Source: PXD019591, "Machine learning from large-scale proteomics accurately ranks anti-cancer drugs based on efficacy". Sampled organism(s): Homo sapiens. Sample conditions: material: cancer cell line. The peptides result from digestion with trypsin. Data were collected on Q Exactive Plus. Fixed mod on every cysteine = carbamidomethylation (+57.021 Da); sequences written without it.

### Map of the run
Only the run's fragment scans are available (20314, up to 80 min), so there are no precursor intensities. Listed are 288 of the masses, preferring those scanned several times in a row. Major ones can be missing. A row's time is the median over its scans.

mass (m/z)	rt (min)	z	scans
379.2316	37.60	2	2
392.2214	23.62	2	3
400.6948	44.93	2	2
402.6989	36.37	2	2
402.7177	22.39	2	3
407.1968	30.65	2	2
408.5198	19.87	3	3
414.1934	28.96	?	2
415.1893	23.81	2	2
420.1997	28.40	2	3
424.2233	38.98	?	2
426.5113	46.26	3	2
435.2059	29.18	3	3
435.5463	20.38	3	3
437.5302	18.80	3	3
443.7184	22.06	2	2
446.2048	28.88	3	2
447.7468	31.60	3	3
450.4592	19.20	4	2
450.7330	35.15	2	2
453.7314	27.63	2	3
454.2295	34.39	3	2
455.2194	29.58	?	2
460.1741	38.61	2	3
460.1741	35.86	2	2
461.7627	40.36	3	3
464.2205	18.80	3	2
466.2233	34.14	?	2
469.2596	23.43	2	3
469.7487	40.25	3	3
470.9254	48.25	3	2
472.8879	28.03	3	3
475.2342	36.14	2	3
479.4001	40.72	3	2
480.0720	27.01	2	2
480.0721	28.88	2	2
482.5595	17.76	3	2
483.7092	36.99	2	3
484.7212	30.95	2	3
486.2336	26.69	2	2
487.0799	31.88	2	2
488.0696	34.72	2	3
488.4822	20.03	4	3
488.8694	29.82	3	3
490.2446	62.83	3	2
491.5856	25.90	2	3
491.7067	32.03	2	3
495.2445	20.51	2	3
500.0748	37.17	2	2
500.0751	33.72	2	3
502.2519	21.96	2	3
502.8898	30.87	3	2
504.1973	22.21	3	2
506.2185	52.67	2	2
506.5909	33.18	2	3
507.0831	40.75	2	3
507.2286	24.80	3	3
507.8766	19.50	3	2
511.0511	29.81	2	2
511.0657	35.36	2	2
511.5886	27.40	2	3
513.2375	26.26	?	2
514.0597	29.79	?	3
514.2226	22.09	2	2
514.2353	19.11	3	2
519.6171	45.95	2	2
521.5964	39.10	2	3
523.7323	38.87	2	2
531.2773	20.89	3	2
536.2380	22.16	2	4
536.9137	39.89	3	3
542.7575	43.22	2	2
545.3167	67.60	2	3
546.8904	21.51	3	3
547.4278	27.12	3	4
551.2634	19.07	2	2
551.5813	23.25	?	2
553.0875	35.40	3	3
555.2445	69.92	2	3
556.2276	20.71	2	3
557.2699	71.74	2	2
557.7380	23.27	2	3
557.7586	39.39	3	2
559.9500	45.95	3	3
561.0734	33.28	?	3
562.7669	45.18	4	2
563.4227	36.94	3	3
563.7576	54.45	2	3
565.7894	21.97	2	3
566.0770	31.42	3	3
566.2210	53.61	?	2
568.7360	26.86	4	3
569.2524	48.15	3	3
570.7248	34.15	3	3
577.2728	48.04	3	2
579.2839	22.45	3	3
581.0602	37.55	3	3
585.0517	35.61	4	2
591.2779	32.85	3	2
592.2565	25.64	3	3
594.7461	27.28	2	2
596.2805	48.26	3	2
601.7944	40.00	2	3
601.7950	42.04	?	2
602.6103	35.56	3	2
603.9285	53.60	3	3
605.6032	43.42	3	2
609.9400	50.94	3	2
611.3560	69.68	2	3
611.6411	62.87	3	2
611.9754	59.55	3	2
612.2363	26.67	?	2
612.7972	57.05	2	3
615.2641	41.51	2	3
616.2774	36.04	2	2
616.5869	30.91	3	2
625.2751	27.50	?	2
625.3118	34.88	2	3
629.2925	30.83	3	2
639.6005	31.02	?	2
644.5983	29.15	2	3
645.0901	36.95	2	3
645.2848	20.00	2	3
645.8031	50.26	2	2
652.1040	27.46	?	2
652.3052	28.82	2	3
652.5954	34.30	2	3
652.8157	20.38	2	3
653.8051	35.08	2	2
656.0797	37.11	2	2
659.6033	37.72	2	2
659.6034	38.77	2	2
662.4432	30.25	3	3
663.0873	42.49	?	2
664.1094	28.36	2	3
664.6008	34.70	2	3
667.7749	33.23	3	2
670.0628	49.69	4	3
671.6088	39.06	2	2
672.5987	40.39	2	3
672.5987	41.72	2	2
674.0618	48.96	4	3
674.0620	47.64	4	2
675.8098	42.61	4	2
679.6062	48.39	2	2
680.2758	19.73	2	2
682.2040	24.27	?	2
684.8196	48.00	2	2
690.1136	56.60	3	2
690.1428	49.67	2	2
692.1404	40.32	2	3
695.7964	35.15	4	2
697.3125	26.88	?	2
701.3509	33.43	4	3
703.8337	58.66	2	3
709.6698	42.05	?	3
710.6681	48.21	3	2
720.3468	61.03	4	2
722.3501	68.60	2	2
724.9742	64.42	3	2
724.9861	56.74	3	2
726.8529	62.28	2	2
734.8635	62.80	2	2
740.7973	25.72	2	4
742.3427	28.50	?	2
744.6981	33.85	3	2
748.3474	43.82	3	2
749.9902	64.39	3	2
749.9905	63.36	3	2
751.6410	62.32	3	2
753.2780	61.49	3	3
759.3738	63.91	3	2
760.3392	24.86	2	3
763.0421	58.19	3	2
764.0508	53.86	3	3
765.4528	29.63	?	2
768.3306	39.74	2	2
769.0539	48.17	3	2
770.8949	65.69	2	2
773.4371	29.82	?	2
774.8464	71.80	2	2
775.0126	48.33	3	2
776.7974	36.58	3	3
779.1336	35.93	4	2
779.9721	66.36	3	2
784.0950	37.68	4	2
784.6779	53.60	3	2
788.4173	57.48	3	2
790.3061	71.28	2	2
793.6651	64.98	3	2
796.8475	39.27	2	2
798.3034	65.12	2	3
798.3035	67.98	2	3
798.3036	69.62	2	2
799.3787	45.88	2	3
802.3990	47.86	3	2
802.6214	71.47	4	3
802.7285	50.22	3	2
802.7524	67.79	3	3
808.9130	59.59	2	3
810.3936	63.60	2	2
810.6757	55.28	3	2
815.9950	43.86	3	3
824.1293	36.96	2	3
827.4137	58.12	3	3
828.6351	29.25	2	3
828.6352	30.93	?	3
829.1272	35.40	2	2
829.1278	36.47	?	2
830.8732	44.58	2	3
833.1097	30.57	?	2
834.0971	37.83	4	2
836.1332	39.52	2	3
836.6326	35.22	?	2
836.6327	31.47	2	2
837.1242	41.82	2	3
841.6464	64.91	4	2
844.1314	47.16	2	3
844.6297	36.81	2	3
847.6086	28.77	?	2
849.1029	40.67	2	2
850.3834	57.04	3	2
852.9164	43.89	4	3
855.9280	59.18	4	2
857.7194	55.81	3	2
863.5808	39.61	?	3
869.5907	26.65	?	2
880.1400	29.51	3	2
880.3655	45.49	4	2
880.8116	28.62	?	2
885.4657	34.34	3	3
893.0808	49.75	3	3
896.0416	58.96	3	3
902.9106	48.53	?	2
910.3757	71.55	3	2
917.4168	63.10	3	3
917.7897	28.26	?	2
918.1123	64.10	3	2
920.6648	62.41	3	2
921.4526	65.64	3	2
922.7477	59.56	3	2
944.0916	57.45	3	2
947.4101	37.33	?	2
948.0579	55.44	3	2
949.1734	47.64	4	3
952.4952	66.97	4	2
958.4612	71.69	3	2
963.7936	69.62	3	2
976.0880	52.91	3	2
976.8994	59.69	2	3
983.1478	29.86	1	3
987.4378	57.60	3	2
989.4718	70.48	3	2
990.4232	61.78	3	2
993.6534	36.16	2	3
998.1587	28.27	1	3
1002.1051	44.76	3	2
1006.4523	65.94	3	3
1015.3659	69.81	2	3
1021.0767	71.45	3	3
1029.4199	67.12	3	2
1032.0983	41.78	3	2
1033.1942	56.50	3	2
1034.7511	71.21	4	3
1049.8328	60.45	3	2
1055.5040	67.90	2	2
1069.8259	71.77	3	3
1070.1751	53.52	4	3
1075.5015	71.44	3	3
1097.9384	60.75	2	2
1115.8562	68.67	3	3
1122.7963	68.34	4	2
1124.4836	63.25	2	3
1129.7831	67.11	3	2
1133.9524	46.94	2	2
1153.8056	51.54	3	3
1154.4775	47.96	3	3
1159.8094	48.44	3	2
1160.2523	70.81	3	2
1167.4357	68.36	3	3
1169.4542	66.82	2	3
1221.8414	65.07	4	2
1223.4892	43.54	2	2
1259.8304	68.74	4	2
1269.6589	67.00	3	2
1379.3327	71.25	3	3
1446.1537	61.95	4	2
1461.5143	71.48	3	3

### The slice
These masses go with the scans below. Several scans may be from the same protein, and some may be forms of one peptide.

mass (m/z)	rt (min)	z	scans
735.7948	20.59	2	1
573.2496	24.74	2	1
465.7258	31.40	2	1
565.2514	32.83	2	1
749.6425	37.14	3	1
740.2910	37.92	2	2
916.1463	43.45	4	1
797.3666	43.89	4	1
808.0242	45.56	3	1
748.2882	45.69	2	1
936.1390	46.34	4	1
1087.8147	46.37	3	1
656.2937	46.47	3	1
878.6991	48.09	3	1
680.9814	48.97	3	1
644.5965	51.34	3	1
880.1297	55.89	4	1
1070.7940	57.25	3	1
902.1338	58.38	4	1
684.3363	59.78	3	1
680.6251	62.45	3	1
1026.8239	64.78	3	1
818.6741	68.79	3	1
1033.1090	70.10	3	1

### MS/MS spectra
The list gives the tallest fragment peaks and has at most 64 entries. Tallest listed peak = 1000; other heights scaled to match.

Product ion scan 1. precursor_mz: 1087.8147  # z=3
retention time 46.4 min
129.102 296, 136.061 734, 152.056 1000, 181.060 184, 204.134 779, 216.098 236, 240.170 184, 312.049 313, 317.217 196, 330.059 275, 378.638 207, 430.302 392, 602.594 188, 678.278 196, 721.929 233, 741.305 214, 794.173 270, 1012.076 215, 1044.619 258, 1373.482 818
Annotation: 204.134: y2; 317.217: y3; 430.302: y4; 216.098: b2; 1373.482: b13; 129.102: y1-H2O
Candidates:
- SQQS[+79.9663]SGRTSGSDDPGICSNTDSTQAQVLLGK (15%)
- SQQSS[+79.9663]GRTSGSDDPGICSNTDSTQAQVLLGK (15%)
- SQQSSGRTSGS[+79.9663]DDPGICSNTDSTQAQVLLGK (10%)
- SQQSSGRTS[+79.9663]GSDDPGICSNTDSTQAQVLLGK (10%)
- something unlisted (50%)
The peaks do not settle the modification site.
From: EH domain-binding protein 1 (EHBP1, Q8NDI1), if the peptide is right

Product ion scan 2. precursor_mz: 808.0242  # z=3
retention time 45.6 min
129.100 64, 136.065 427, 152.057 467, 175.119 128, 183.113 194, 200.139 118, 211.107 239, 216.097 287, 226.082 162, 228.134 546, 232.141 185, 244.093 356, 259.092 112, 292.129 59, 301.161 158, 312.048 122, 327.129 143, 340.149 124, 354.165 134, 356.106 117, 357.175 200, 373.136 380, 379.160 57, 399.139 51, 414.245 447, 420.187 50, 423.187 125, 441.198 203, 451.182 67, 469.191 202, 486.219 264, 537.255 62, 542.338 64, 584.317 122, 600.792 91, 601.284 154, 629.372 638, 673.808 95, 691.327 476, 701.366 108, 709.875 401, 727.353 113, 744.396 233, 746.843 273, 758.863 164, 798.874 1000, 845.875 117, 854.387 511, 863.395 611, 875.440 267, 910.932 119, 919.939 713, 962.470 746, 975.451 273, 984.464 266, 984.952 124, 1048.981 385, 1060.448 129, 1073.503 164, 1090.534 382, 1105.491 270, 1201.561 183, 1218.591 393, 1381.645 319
Annotation: 175.119: y1; 232.141: y2; 399.139: y3; 727.353: y6; 1060.448: y9; 228.134: b2; 357.175: b3; 486.219: b4; 301.161: y3-H3PO4; 414.245: y4-H3PO4; 542.338: y5-H3PO4; 629.372: y6-H3PO4; 744.396: y7-H3PO4; 875.440: y8-H3PO4; 962.470: y9-H3PO4; 1090.534: y10-H3PO4; 1218.591: y11-H3PO4; 1381.645: y12-H3PO4; 691.327: y12-H3PO4²⁺; 798.874: y14-H3PO4²⁺; 863.395: y15-H3PO4²⁺; 919.939: y16-H3PO4²⁺; 984.464: y17-H3PO4²⁺; 1048.981: y18-H3PO4²⁺; 211.107: b2-NH3; 340.149: b3-NH3; 469.191: b4-NH3; 200.139: a2; 216.097: internal SQ; 226.082: internal NE-H2O; 244.093: internal NE; 259.092: internal EE; 292.129: internal QY; 373.136: internal NEE; 379.160: internal SQY; 420.187: internal QYQ
Candidates:
- INEELESQYQQSMDSKLS[+79.9663]GR (99%)
From: Small acidic protein (SMAP, O00193)

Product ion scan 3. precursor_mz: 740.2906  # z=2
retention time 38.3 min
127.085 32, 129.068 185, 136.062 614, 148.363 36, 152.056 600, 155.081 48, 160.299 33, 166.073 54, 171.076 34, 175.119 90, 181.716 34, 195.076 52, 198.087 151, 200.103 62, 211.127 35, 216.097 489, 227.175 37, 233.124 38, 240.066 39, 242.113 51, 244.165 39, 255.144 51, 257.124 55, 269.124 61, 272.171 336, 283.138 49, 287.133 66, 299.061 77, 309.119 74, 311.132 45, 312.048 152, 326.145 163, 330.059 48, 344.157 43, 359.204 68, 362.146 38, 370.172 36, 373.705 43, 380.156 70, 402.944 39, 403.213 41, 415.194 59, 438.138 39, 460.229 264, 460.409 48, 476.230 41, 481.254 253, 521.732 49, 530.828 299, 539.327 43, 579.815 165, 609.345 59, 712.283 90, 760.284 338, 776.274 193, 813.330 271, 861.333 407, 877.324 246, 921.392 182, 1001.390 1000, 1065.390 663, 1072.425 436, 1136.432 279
Annotation: 175.119: y1; 272.171: y2; 403.213: y3; 460.229: y4; 760.284: y6; 861.333: y7; 1065.390: y9; 1136.432: y10; 129.068: b2; 216.097: b3; 344.157: b4; 415.194: b5; 255.144: y2-NH3; 1001.390: y9-CH4SO; 1072.425: y10-CH4SO; 198.087: b3-H2O; 326.145: b4-H2O; 257.124: internal QAG; 269.124: internal ASQ-H2O; 287.133: internal ASQ
Candidates:
- GASQAGM[+15.9949]TGY[+79.9663]GMPR (99%)
From: Transgelin-2 (TAGLN2, P37802) (or a close relative)

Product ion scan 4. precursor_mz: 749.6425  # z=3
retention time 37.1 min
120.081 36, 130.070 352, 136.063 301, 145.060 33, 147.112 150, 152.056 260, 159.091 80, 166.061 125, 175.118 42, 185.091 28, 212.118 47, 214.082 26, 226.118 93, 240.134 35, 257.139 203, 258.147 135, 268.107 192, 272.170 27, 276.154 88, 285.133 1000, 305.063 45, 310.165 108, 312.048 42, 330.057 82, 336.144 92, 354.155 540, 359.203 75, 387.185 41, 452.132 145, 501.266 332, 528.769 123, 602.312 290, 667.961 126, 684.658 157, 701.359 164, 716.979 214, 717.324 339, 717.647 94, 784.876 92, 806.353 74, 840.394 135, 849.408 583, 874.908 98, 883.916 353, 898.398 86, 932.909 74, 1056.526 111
Annotation: 147.112: y1; 276.154: y2; 501.266: y4; 602.312: y5; 1056.526: y9; 528.769: y9²⁺; 806.353: y13²⁺; 898.398: y15²⁺; 285.133: b2; 452.132: b3; 258.147: y2-H2O; 387.185: y3-NH3; 849.408: y15-H3PO4²⁺; 932.909: y16-H3PO4²⁺; 354.155: b3-H3PO4; 257.139: a2; 716.979: p-H3PO4³⁺; 185.091: internal PS; 226.118: internal PQ; 305.063: internal HS[+79.9663]; 120.081: imm. F; 159.091: imm. W
Candidates:
- FHS[+79.9663]PSTTWS[+79.9663]PNKDTPQEK (80%)
- FHS[+79.9663]PSTT[+79.9663]WSPNKDTPQEK (5%)
- something unlisted (15%)
The peaks do not settle the modification site.
From: Protein SCAF11 (SCAF11, Q99590)

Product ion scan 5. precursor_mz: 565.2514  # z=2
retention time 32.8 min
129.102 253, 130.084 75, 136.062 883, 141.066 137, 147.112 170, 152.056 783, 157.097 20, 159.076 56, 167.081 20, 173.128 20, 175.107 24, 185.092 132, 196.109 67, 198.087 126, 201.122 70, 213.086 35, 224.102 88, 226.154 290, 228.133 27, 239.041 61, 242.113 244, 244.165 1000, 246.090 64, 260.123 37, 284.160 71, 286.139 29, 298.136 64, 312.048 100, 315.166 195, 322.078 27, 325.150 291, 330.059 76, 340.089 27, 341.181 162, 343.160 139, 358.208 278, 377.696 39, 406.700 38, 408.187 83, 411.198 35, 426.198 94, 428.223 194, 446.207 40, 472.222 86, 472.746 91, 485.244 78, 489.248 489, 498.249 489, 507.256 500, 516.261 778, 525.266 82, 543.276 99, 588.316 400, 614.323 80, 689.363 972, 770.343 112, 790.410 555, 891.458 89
Annotation: 147.112: y1; 244.165: y2; 358.208: y3; 489.248: y4; 588.316: y5; 689.363: y6; 790.410: y7; 891.458: y8; 239.041: b2; 340.089: b3; 129.102: y1-H2O; 130.084: y1-NH3; 226.154: y2-H2O; 341.181: y3-NH3; 472.222: y4-NH3; 472.746: y9-H2O²⁺; 141.066: b2-H3PO4; 242.113: b3-H3PO4; 322.078: b3-H2O; 343.160: b4-H3PO4; 543.276: b6-H3PO4; 516.261: p-H3PO4²⁺; 173.128: internal TV-CO; 201.122: internal TV; 246.090: internal MN; 446.207: internal TVMN
Candidates:
- S[+79.9663]ATTTVMNPK (98%)
From: Integrin beta-2 (ITGB2, P05107)

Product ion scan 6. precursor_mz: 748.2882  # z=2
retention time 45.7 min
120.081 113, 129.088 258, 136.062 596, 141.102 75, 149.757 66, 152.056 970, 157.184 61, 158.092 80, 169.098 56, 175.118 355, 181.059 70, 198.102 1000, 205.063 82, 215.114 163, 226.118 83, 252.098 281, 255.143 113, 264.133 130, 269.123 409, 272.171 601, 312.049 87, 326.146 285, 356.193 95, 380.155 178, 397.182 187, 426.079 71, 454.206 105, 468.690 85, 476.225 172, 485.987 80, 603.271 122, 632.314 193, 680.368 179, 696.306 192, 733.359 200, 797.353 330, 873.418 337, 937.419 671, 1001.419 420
Against scan 3, the neutral mass is about 16.00 Da heavier. The peaks in common include scan 3's y1 and y2. Shifted by that mass: scan 3's y4 to 476.225.
Annotation: 175.118: y1; 272.171: y2; 476.225: y4; 696.306: y6; 797.353: y7; 1001.419: y9; 158.092: y1-NH3; 255.143: y2-NH3; 632.314: y6-CH4SO; 733.359: y7-CH4SO; 937.419: y9-CH4SO; 326.146: b4-H3PO4; 397.182: b5-H3PO4; 454.206: b6-H3PO4
Candidates:
- GAS[+79.9663]QAGM[+15.9949]TGYGM[+15.9949]PR (99%)
From: Transgelin-2 (TAGLN2, P37802) (or a close relative)

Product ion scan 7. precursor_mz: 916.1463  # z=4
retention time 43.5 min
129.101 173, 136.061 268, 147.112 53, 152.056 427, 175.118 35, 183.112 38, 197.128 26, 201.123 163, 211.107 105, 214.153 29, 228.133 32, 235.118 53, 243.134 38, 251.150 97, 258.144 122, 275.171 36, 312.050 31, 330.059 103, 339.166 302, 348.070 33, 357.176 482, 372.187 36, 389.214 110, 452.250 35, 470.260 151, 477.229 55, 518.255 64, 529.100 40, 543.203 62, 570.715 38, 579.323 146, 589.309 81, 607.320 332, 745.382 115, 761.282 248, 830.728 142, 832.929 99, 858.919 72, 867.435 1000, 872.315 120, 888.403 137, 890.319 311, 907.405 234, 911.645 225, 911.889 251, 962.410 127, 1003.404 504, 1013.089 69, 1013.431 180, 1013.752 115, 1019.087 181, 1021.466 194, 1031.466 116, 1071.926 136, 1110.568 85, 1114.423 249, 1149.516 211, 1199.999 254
Annotation: 147.112: y1; 275.171: y2; 389.214: y3; 518.255: y4; 761.282: y5; 890.319: y6; 1003.404: y7; 1071.926: y17²⁺; 1019.087: y26³⁺; 357.176: b3; 470.260: b4; 607.320: b5; 1021.466: b9; 1149.516: b10; 129.101: y1-H2O; 258.144: y2-NH3; 372.187: y3-NH3; 872.315: y6-H2O; 211.107: b2-H2O; 339.166: b3-H2O; 452.250: b4-H2O; 589.309: b5-H2O; 201.123: a2; 579.323: a5; 911.645: p-H2O⁴⁺; 911.889: p-NH3⁴⁺; 228.133: internal VQ; 235.118: internal HP; 243.134: internal EI; 251.150: internal IH; 543.203: internal PDSDQ
Candidates:
- EVQIHPDSDQISGLHGNSFHSEDEIEY[+79.9663]ENQK (90%)
From: Receptor-type tyrosine-protein kinase FLT3 (FLT3, P36888)

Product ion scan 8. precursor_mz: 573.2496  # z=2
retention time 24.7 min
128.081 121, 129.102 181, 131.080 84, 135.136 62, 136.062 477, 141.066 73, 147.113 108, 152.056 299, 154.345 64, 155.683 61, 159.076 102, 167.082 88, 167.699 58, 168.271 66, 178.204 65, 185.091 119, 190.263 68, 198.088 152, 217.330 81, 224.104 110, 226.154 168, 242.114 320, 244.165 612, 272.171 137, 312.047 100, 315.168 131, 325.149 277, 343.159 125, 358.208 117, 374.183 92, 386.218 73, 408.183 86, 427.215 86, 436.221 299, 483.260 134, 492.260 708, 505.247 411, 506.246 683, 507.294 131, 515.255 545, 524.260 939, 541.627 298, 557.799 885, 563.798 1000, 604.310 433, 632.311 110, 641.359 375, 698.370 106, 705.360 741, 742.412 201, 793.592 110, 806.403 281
Compared with scan 5, this peptide measures about 16.00 Da heavier. Shared peaks include that scan's y1, y2 and y3. Moved by the same mass: scan 5's y4 to 505.247, y5 to 604.310, y6 to 705.360, y7 to 806.403.
Annotation: 147.113: y1; 244.165: y2; 358.208: y3; 505.247: y4; 604.310: y5; 705.360: y6; 806.403: y7; 159.076: b2; 129.102: y1-H2O; 226.154: y2-H2O; 641.359: y6-CH4SO; 742.412: y7-CH4SO; 141.066: b2-H2O; 242.114: b3-H3PO4; 343.159: b4-H3PO4; 131.080: a2; 524.260: p-H3PO4²⁺
Candidates:
- SAT[+79.9663]TTVM[+15.9949]NPK (60%)
- S[+79.9663]ATTTVM[+15.9949]NPK (40%)
The peaks do not settle the modification site.
From: Integrin beta-2 (ITGB2, P05107)

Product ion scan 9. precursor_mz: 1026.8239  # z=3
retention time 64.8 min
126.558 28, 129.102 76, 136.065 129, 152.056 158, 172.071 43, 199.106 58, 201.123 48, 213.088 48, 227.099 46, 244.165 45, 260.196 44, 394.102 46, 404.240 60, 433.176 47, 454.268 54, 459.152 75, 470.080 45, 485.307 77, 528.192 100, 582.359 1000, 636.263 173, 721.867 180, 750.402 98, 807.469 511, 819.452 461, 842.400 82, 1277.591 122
Annotation: 260.196: y2; 485.307: y4; 582.359: y5; 807.469: y7; 404.240: y7²⁺; 201.123: b2; 129.102: y1-H2O; 721.867: y14-H3PO4²⁺; 213.088: internal DP; 394.102: internal PES[+79.9663]; 528.192: internal PEEGD
Candidates:
- LSLTSDPEEGDPLALGPES[+79.9663]PGEPQPPQLK (60%)
- something unlisted (40%)
From: FK506-binding protein 15 (FKBP15, Q5T1M5), if the peptide is right

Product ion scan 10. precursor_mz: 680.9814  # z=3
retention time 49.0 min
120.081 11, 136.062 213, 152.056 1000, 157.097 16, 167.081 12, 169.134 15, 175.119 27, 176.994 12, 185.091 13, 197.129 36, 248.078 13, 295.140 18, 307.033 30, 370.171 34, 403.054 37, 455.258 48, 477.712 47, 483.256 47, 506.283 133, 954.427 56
Annotation: none
Candidates: unknown

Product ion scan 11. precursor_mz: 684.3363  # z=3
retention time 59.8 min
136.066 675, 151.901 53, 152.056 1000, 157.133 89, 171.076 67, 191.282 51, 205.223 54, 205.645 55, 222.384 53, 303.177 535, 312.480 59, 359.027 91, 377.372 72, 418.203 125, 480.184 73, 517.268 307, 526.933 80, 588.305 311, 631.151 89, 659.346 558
Annotation: 303.177: y3; 418.203: y4; 517.268: y5; 588.305: y6; 659.346: y7; 157.133: a2
Candidates:
- LAS[+79.9663]TLVHLGEYQAAVDGAR (55%)
- LAST[+79.9663]LVHLGEYQAAVDGAR (25%)
- LASTLVHLGEY[+79.9663]QAAVDGAR (5%)
The peaks do not settle the modification site.
From: Clathrin heavy chain 1 (CLTC, Q00610)

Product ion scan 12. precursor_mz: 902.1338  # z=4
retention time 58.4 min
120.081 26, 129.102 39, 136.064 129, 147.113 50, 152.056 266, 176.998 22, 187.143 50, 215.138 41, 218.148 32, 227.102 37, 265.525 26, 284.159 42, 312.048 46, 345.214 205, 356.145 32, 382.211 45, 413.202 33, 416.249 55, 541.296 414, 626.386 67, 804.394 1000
Annotation: 147.113: y1; 345.214: y3; 416.249: y4; 626.386: y6; 129.102: y1-H2O
Candidates:
- YMAENPTAGVVQEEEEDNLEY[+79.9663]DSDGNPIAPTK (25%)
- YMAENPTAGVVQEEEEDNLEYDS[+79.9663]DGNPIAPTK (20%)
- YMAENPT[+79.9663]AGVVQEEEEDNLEYDSDGNPIAPTK (5%)
- Y[+79.9663]MAENPTAGVVQEEEEDNLEYDSDGNPIAPTK (5%)
- something unlisted (45%)
The peaks do not settle the modification site.
From: ATP-dependent RNA helicase DDX42 (DDX42, Q86XP3), if the peptide is right

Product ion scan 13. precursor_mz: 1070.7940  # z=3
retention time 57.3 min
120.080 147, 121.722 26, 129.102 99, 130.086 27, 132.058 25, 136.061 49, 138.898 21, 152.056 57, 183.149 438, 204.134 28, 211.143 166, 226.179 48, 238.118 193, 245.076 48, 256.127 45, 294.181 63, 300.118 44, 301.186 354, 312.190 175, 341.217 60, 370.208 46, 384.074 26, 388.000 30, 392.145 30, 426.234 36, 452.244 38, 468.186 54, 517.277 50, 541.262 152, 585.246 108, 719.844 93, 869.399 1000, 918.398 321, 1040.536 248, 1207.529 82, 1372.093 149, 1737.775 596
Annotation: 204.134: y2; 301.186: y3; 468.186: y4; 918.398: y16²⁺; 256.127: b3; 1372.093: b25²⁺; 129.102: y1-H2O; 130.086: y1-NH3; 370.208: y4-H3PO4; 517.277: y5-H3PO4; 719.844: y13-H3PO4²⁺; 1737.775: y16-H3PO4; 869.399: y16-H3PO4²⁺; 1207.529: y22-H3PO4²⁺; 238.118: b3-H2O; 452.244: b5-H2O; 183.149: internal PI-CO; 211.143: internal PI; 245.076: internal ED; 294.181: internal PIT-H2O; 300.118: internal PSD; 312.190: internal PIT; 392.145: internal DEF; 426.234: internal PITN; 541.262: internal PITND; 120.080: imm. F
Candidates:
- ASPITNDGEDEFVPSDGLDKDEYTFS[+79.9663]PGK (90%)
From: DNA topoisomerase 2-beta (TOP2B, Q02880)

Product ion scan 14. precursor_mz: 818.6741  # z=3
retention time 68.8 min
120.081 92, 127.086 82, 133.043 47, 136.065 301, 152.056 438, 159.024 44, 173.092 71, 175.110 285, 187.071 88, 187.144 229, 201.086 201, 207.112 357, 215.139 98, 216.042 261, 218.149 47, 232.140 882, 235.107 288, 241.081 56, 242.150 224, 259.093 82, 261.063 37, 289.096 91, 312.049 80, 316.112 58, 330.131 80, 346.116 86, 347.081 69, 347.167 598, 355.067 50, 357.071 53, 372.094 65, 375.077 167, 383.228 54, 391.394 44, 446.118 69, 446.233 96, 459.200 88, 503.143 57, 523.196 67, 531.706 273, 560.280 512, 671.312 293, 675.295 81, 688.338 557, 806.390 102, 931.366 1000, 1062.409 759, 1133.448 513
Annotation: 232.140: y2; 347.167: y3; 446.233: y4; 560.280: y5; 688.338: y6; 931.366: y7; 1062.409: y8; 531.706: y8²⁺; 1133.448: y9; 235.107: b2; 806.390: b7; 671.312: y6-NH3; 523.196: y8-NH3²⁺; 675.295: b6-H2O; 207.112: a2; 173.092: internal AE-CO; 187.071: internal AD; 201.086: internal AE; 241.081: internal EE-H2O; 242.150: internal QL; 259.093: internal EE; 289.096: internal CQ; 316.112: internal DAE; 330.131: internal AEE; 346.116: internal GCQ; 347.081: internal MY[+79.9663]-CO; 372.094: internal Y[+79.9663]Q; 375.077: internal MY[+79.9663]; 446.118: internal AMY[+79.9663]; 459.200: internal LGCQ; 120.081: imm. F; 133.043: imm. C(cam); 216.042: imm. Y(ph)
Candidates:
- SFLGCQLADAEEAMY[+79.9663]QNVDGR (99%)
From: Receptor-type tyrosine-protein kinase FLT3 (FLT3, P36888)

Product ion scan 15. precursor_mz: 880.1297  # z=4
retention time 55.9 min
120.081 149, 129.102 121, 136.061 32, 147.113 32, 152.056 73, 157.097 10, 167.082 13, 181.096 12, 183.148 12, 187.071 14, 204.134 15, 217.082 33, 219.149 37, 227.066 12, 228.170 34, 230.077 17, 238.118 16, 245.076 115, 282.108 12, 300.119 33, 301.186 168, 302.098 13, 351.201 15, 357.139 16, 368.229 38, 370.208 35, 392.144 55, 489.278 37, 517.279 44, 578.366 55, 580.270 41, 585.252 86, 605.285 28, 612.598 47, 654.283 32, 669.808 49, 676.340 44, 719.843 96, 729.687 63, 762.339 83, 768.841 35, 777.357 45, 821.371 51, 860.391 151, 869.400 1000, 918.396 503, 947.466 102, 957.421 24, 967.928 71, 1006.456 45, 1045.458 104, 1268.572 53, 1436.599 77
Relative to scan 13, this peptide measures about 307.13 Da heavier. The peaks in common include scan 13's y2, y3 and y16²⁺.
Annotation: 147.113: y1; 204.134: y2; 301.186: y3; 768.841: y13²⁺; 918.396: y16²⁺; 612.598: y16³⁺; 967.928: y17²⁺; 228.170: b2; 676.340: b6; 1006.456: b9; 654.283: b12²⁺; 1436.599: b13; 129.102: y1-H2O; 370.208: y4-H3PO4; 517.279: y5-H3PO4; 1268.572: y11-H3PO4; 719.843: y13-H3PO4²⁺; 777.357: y14-H3PO4²⁺; 869.400: y16-H3PO4²⁺; 368.229: b4-H3PO4; 578.366: b6-H3PO4; 1045.458: b10-H2O; 605.285: b12-H3PO4²⁺; 669.808: b13-H3PO4²⁺; 187.071: internal GE; 217.082: internal ED-CO; 227.066: internal ED-H2O; 230.077: internal ND; 245.076: internal ED; 282.108: internal PSD-H2O; 300.119: internal PSD; 302.098: internal DGE; 357.139: internal PSDG; 392.144: internal DEF; 585.252: internal PSDGLD; 120.081: imm. F
Candidates:
- VKAS[+79.9663]PITNDGEDEFVPSDGLDKDEYTFS[+79.9663]PGK (98%)
From: DNA topoisomerase 2-beta (TOP2B, Q02880)

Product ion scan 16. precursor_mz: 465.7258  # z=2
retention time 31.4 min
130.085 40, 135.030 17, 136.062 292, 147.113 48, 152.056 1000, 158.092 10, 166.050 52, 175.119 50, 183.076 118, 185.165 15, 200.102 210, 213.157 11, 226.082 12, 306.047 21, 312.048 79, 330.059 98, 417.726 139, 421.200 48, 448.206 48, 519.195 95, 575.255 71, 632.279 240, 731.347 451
Annotation: 175.119: y1; 519.195: y3; 632.279: y4; 731.347: y5; 200.102: b2; 158.092: y1-NH3; 421.200: y6-H2O²⁺; 183.076: b2-NH3
Candidates:
- AQVIY[+79.9663]TR (95%)
From: Small ribosomal subunit protein eS25 (RPS25, P62851)

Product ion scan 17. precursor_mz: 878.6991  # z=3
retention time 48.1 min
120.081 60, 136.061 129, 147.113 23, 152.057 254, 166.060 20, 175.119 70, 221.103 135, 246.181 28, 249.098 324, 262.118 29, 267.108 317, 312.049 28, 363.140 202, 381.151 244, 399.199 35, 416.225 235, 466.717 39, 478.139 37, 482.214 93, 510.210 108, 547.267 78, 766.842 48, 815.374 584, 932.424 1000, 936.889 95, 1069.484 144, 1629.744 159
Annotation: 175.119: y1; 416.225: y4; 547.267: y5; 932.424: y9; 466.717: y9²⁺; 1069.484: y10; 766.842: y14²⁺; 1629.744: y15; 815.374: y15²⁺; 936.889: y16²⁺; 267.108: b2; 381.151: b3; 399.199: y4-NH3; 249.098: b2-H2O; 363.140: b3-H2O; 510.210: b4-H2O; 262.118: internal NF; 478.139: internal SFY[+79.9663]; 120.081: imm. F
Candidates:
- EHNFSFY[+79.9663]PTFQSHPNSSMPGSR (80%)
- EHNFS[+79.9663]FYPTFQSHPNSSMPGSR (10%)
The peaks do not settle the modification site.
From: Receptor-type tyrosine-protein kinase FLT3 (FLT3, P36888)

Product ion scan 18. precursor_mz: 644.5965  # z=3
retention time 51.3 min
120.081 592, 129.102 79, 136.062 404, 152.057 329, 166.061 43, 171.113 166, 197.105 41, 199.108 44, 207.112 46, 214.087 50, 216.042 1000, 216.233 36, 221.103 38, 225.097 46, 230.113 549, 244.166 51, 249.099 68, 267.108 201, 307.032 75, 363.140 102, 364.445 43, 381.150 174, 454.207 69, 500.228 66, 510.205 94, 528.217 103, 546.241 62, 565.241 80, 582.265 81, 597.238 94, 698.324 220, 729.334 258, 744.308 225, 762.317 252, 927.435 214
Annotation: 230.113: y2; 454.207: y4; 582.265: y5; 729.334: y6; 927.435: y8; 267.108: b2; 381.150: b3; 528.217: b4; 762.317: b6; 565.241: y5-NH3; 249.099: b2-H2O; 363.140: b3-H2O; 510.205: b4-H2O; 597.238: b5-H2O; 744.308: b6-H2O; 171.113: internal PT-CO; 197.105: internal SH-CO; 199.108: internal PT; 225.097: internal SH; 698.324: internal PTFQSH; 120.081: imm. F; 216.042: imm. Y(ph)
Candidates:
- EHNFSFY[+79.9663]PTFQSHPN (90%)
- EHNFS[+79.9663]FYPTFQSHPN (5%)
The peaks do not settle the modification site.
From: Receptor-type tyrosine-protein kinase FLT3 (FLT3, P36888)

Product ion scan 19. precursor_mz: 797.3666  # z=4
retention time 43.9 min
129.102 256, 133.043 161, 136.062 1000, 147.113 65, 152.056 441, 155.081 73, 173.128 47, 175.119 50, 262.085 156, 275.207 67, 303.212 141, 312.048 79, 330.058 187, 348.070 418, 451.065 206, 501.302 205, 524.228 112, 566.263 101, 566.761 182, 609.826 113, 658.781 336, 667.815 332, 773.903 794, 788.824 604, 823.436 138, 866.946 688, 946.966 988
Annotation: 147.113: y1; 275.207: y2; 501.302: y4; 773.903: y14²⁺; 823.436: y15²⁺; 866.946: y16²⁺; 946.966: y17²⁺; 155.081: b2; 129.102: y1-H2O; 133.043: imm. C(cam)
Candidates:
- GPLNS[+79.9663]ESSNQSLCSVGSLSDKEVETPEKK (30%)
- GPLNSES[+79.9663]SNQSLCSVGSLSDKEVETPEKK (25%)
- GPLNSESS[+79.9663]NQSLCSVGSLSDKEVETPEKK (20%)
- GPLNSESSNQS[+79.9663]LCSVGSLSDKEVETPEKK (15%)
The peaks do not settle the modification site.
From: Serine/threonine-protein kinase tousled-like 2 (TLK2, Q86UE8)

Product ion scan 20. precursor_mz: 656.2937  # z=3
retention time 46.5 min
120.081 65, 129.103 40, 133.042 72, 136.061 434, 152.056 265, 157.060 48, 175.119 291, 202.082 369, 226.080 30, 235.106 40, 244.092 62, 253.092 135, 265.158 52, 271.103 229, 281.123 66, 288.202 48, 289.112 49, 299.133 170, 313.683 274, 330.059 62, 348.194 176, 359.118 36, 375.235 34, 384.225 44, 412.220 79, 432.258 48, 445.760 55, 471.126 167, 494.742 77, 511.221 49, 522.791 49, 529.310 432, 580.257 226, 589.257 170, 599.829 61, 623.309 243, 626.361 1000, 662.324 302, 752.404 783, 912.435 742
Annotation: 175.119: y1; 288.202: y2; 375.235: y3; 432.258: y4; 529.310: y5; 265.158: y5²⁺; 626.361: y6; 313.683: y6²⁺; 202.082: b2; 289.112: b3; 348.194: y7-H3PO4²⁺; 752.404: y8-H3PO4; 912.435: y9-H3PO4; 662.324: y13-H3PO4²⁺; 271.103: b3-H2O; 281.123: internal PSN-H2O; 299.133: internal PSN; 412.220: internal PSNL; 133.042: imm. C(cam)
Candidates:
- NSSLGSPSNLCGS[+79.9663]PPGSIR (99%)
From: RING finger protein unkempt homolog (UNK, Q9C0B0)

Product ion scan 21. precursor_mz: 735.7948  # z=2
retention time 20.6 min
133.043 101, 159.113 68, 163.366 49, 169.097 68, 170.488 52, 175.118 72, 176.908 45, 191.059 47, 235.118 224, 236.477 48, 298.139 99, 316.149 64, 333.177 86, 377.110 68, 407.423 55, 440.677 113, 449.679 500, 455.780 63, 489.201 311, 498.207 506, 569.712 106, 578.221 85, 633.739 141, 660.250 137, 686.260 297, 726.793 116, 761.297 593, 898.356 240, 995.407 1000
Annotation: 175.118: y1; 660.250: y4; 761.297: y5; 898.356: y6; 449.679: y6²⁺; 995.407: y7; 498.207: y7²⁺; 578.221: y8²⁺; 686.260: y10²⁺; 316.149: b3; 440.677: y6-H2O²⁺; 489.201: y7-H2O²⁺; 569.712: y8-NH3²⁺; 633.739: y9-H2O²⁺; 169.097: b2-H2O; 298.139: b3-H2O; 159.113: a2; 726.793: p-H2O²⁺; 235.118: internal PH; 377.110: internal SEC; 133.043: imm. C(cam)
Candidates:
- VSECPHTY[+79.9663]QNR (99%)
From: Receptor-type tyrosine-protein kinase FLT3 (FLT3, P36888)

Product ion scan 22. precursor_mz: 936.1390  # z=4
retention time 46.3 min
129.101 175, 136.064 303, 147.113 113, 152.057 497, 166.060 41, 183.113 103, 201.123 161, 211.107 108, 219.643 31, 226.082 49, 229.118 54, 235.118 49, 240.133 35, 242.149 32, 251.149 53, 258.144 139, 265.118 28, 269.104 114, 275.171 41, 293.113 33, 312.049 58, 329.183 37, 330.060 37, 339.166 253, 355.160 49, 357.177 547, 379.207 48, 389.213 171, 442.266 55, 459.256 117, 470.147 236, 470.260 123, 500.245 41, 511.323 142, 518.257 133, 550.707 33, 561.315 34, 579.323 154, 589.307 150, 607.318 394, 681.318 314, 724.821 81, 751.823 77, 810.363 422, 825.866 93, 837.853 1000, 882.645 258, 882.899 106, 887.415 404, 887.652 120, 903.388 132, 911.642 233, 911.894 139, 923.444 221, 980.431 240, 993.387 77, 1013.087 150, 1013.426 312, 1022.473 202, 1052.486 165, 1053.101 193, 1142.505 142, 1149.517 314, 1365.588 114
Compared with scan 7, this peptide measures about 79.97 Da heavier. The peaks in common include that scan's b3, b4, b5, b10, y1, y2, y3 and y4.
Annotation: 147.113: y1; 275.171: y2; 389.213: y3; 518.257: y4; 681.318: y5; 810.363: y6; 923.444: y7; 1052.486: y8; 229.118: b2; 357.177: b3; 470.260: b4; 607.318: b5; 1149.517: b10; 129.101: y1-H2O; 258.144: y2-NH3; 500.245: y4-H2O; 1365.588: y11-H3PO4; 751.823: y12-H3PO4²⁺; 211.107: b2-H2O; 339.166: b3-H2O; 589.307: b5-H2O; 1022.473: b19-H3PO4²⁺; 201.123: a2; 329.183: a3; 442.266: a4; 579.323: a5; 911.642: p-H3PO4⁴⁺; 235.118: internal HP; 242.149: internal QI; 251.149: internal IH; 265.118: internal EY-CO; 293.113: internal EY; 379.207: internal QIH; 911.894: p-H3PO4⁴⁺ iso1
Candidates:
- EVQIHPDSDQIS[+79.9663]GLHGNSFHS[+79.9663]EDEIEYENQK (60%)
- EVQIHPDSDQISGLHGNS[+79.9663]FHS[+79.9663]EDEIEYENQK (30%)
- EVQIHPDS[+79.9663]DQISGLHGNSFHS[+79.9663]EDEIEYENQK (5%)
The peaks do not settle the modification site.
From: Receptor-type tyrosine-protein kinase FLT3 (FLT3, P36888)

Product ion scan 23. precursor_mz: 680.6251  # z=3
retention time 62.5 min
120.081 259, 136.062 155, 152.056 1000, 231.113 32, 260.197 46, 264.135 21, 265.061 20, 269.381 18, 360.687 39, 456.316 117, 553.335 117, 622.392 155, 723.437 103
Annotation: 260.197: y2; 456.316: y4; 360.687: y6²⁺; 622.392: y6-H3PO4; 723.437: y7-H3PO4; 120.081: imm. F
Candidates:
- ANSTSDS[+79.9663]VFTETPS[+79.9663]PVLK (15%)
- ANSTS[+79.9663]DSVFTETPS[+79.9663]PVLK (15%)
- ANS[+79.9663]TSDSVFTETPS[+79.9663]PVLK (15%)
- ANST[+79.9663]SDSVFTETPS[+79.9663]PVLK (5%)
- something unlisted (50%)
The peaks do not settle the modification site.
From: Cdc42 effector protein 3 (CDC42EP3, Q9UKI2), if the peptide is right

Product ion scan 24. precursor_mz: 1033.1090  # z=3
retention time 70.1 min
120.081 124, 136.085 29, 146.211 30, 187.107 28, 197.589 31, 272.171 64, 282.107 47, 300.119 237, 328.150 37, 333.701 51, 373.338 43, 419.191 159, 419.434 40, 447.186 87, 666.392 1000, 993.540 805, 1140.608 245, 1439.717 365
Annotation: 272.171: y2; 666.392: y6; 333.701: y6²⁺; 993.540: y9; 1140.608: y10; 1439.717: y13; 282.107: internal PSD-H2O; 300.119: internal PSD; 328.150: internal PTE; 447.186: internal FPSD; 120.081: imm. F
Candidates:
- KTS[+79.9663]FDQDS[+79.9663]DVDIFPSDFPTEPPSLPR (30%)
- KT[+79.9663]SFDQDS[+79.9663]DVDIFPSDFPTEPPSLPR (20%)
- KT[+79.9663]S[+79.9663]FDQDSDVDIFPSDFPTEPPSLPR (15%)
- something unlisted (35%)
The peaks do not settle the modification site.
From: DNA topoisomerase 2-beta (TOP2B, Q02880), if the peptide is right

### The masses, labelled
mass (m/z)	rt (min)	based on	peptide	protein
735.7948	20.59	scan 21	VSECPHTY[+79.9663]QNR	FLT3
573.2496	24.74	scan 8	SAT[+79.9663]TTVM[+15.9949]NPK (site uncertain)	ITGB2
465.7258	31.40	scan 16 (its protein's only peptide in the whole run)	AQVIY[+79.9663]TR	RPS25 (rests on one peptide)
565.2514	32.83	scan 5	S[+79.9663]ATTTVMNPK	ITGB2
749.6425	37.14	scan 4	FHS[+79.9663]PSTTWS[+79.9663]PNKDTPQEK (site uncertain)	SCAF11
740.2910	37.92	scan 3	GASQAGM[+15.9949]TGY[+79.9663]GMPR	TAGLN2 (or a close relative)
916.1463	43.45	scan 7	EVQIHPDSDQISGLHGNSFHSEDEIEY[+79.9663]ENQK	FLT3
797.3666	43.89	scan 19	GPLNS[+79.9663]ESSNQSLCSVGSLSDKEVETPEKK (site uncertain)	TLK2
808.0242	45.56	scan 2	INEELESQYQQSMDSKLS[+79.9663]GR	SMAP
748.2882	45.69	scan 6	GAS[+79.9663]QAGM[+15.9949]TGYGM[+15.9949]PR	TAGLN2 (or a close relative)
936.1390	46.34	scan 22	EVQIHPDSDQIS[+79.9663]GLHGNSFHS[+79.9663]EDEIEYENQK (site uncertain)	FLT3
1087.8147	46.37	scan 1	SQQS[+79.9663]SGRTSGSDDPGICSNTDSTQAQVLLGK (only a guess)	EHBP1, if the peptide is right
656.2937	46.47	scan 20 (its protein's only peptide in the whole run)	NSSLGSPSNLCGS[+79.9663]PPGSIR	UNK (rests on one peptide)
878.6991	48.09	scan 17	EHNFSFY[+79.9663]PTFQSHPNSSMPGSR (site uncertain)	FLT3
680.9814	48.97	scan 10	unassigned	-
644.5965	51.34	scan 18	EHNFSFY[+79.9663]PTFQSHPN (site uncertain)	FLT3
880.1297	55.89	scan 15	VKAS[+79.9663]PITNDGEDEFVPSDGLDKDEYTFS[+79.9663]PGK	TOP2B
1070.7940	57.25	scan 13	ASPITNDGEDEFVPSDGLDKDEYTFS[+79.9663]PGK	TOP2B
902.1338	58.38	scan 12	YMAENPTAGVVQEEEEDNLEY[+79.9663]DSDGNPIAPTK (only a guess)	DDX42, if the peptide is right
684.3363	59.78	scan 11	LAS[+79.9663]TLVHLGEYQAAVDGAR (site uncertain)	CLTC
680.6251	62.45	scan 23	ANSTSDS[+79.9663]VFTETPS[+79.9663]PVLK (only a guess)	CDC42EP3, if the peptide is right
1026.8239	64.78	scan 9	LSLTSDPEEGDPLALGPES[+79.9663]PGEPQPPQLK (uncertain)	FKBP15, if the peptide is right
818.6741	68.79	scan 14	SFLGCQLADAEEAMY[+79.9663]QNVDGR	FLT3
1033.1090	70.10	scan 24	KTS[+79.9663]FDQDS[+79.9663]DVDIFPSDFPTEPPSLPR (only a guess)	TOP2B, if the peptide is right

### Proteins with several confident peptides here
- Scans 7, 14, 17, 18, 21 and 22: 5 peptides of Receptor-type tyrosine-protein kinase FLT3 (FLT3, P36888). These scans cover residues 720-772 and 941-972 of its 993 residues.
- Scans 13 and 15: 2 peptides of DNA topoisomerase 2-beta (TOP2B, Q02880). These scans cover residues 1397-1427 of its 1626 residues. Scan 24 may belong here too.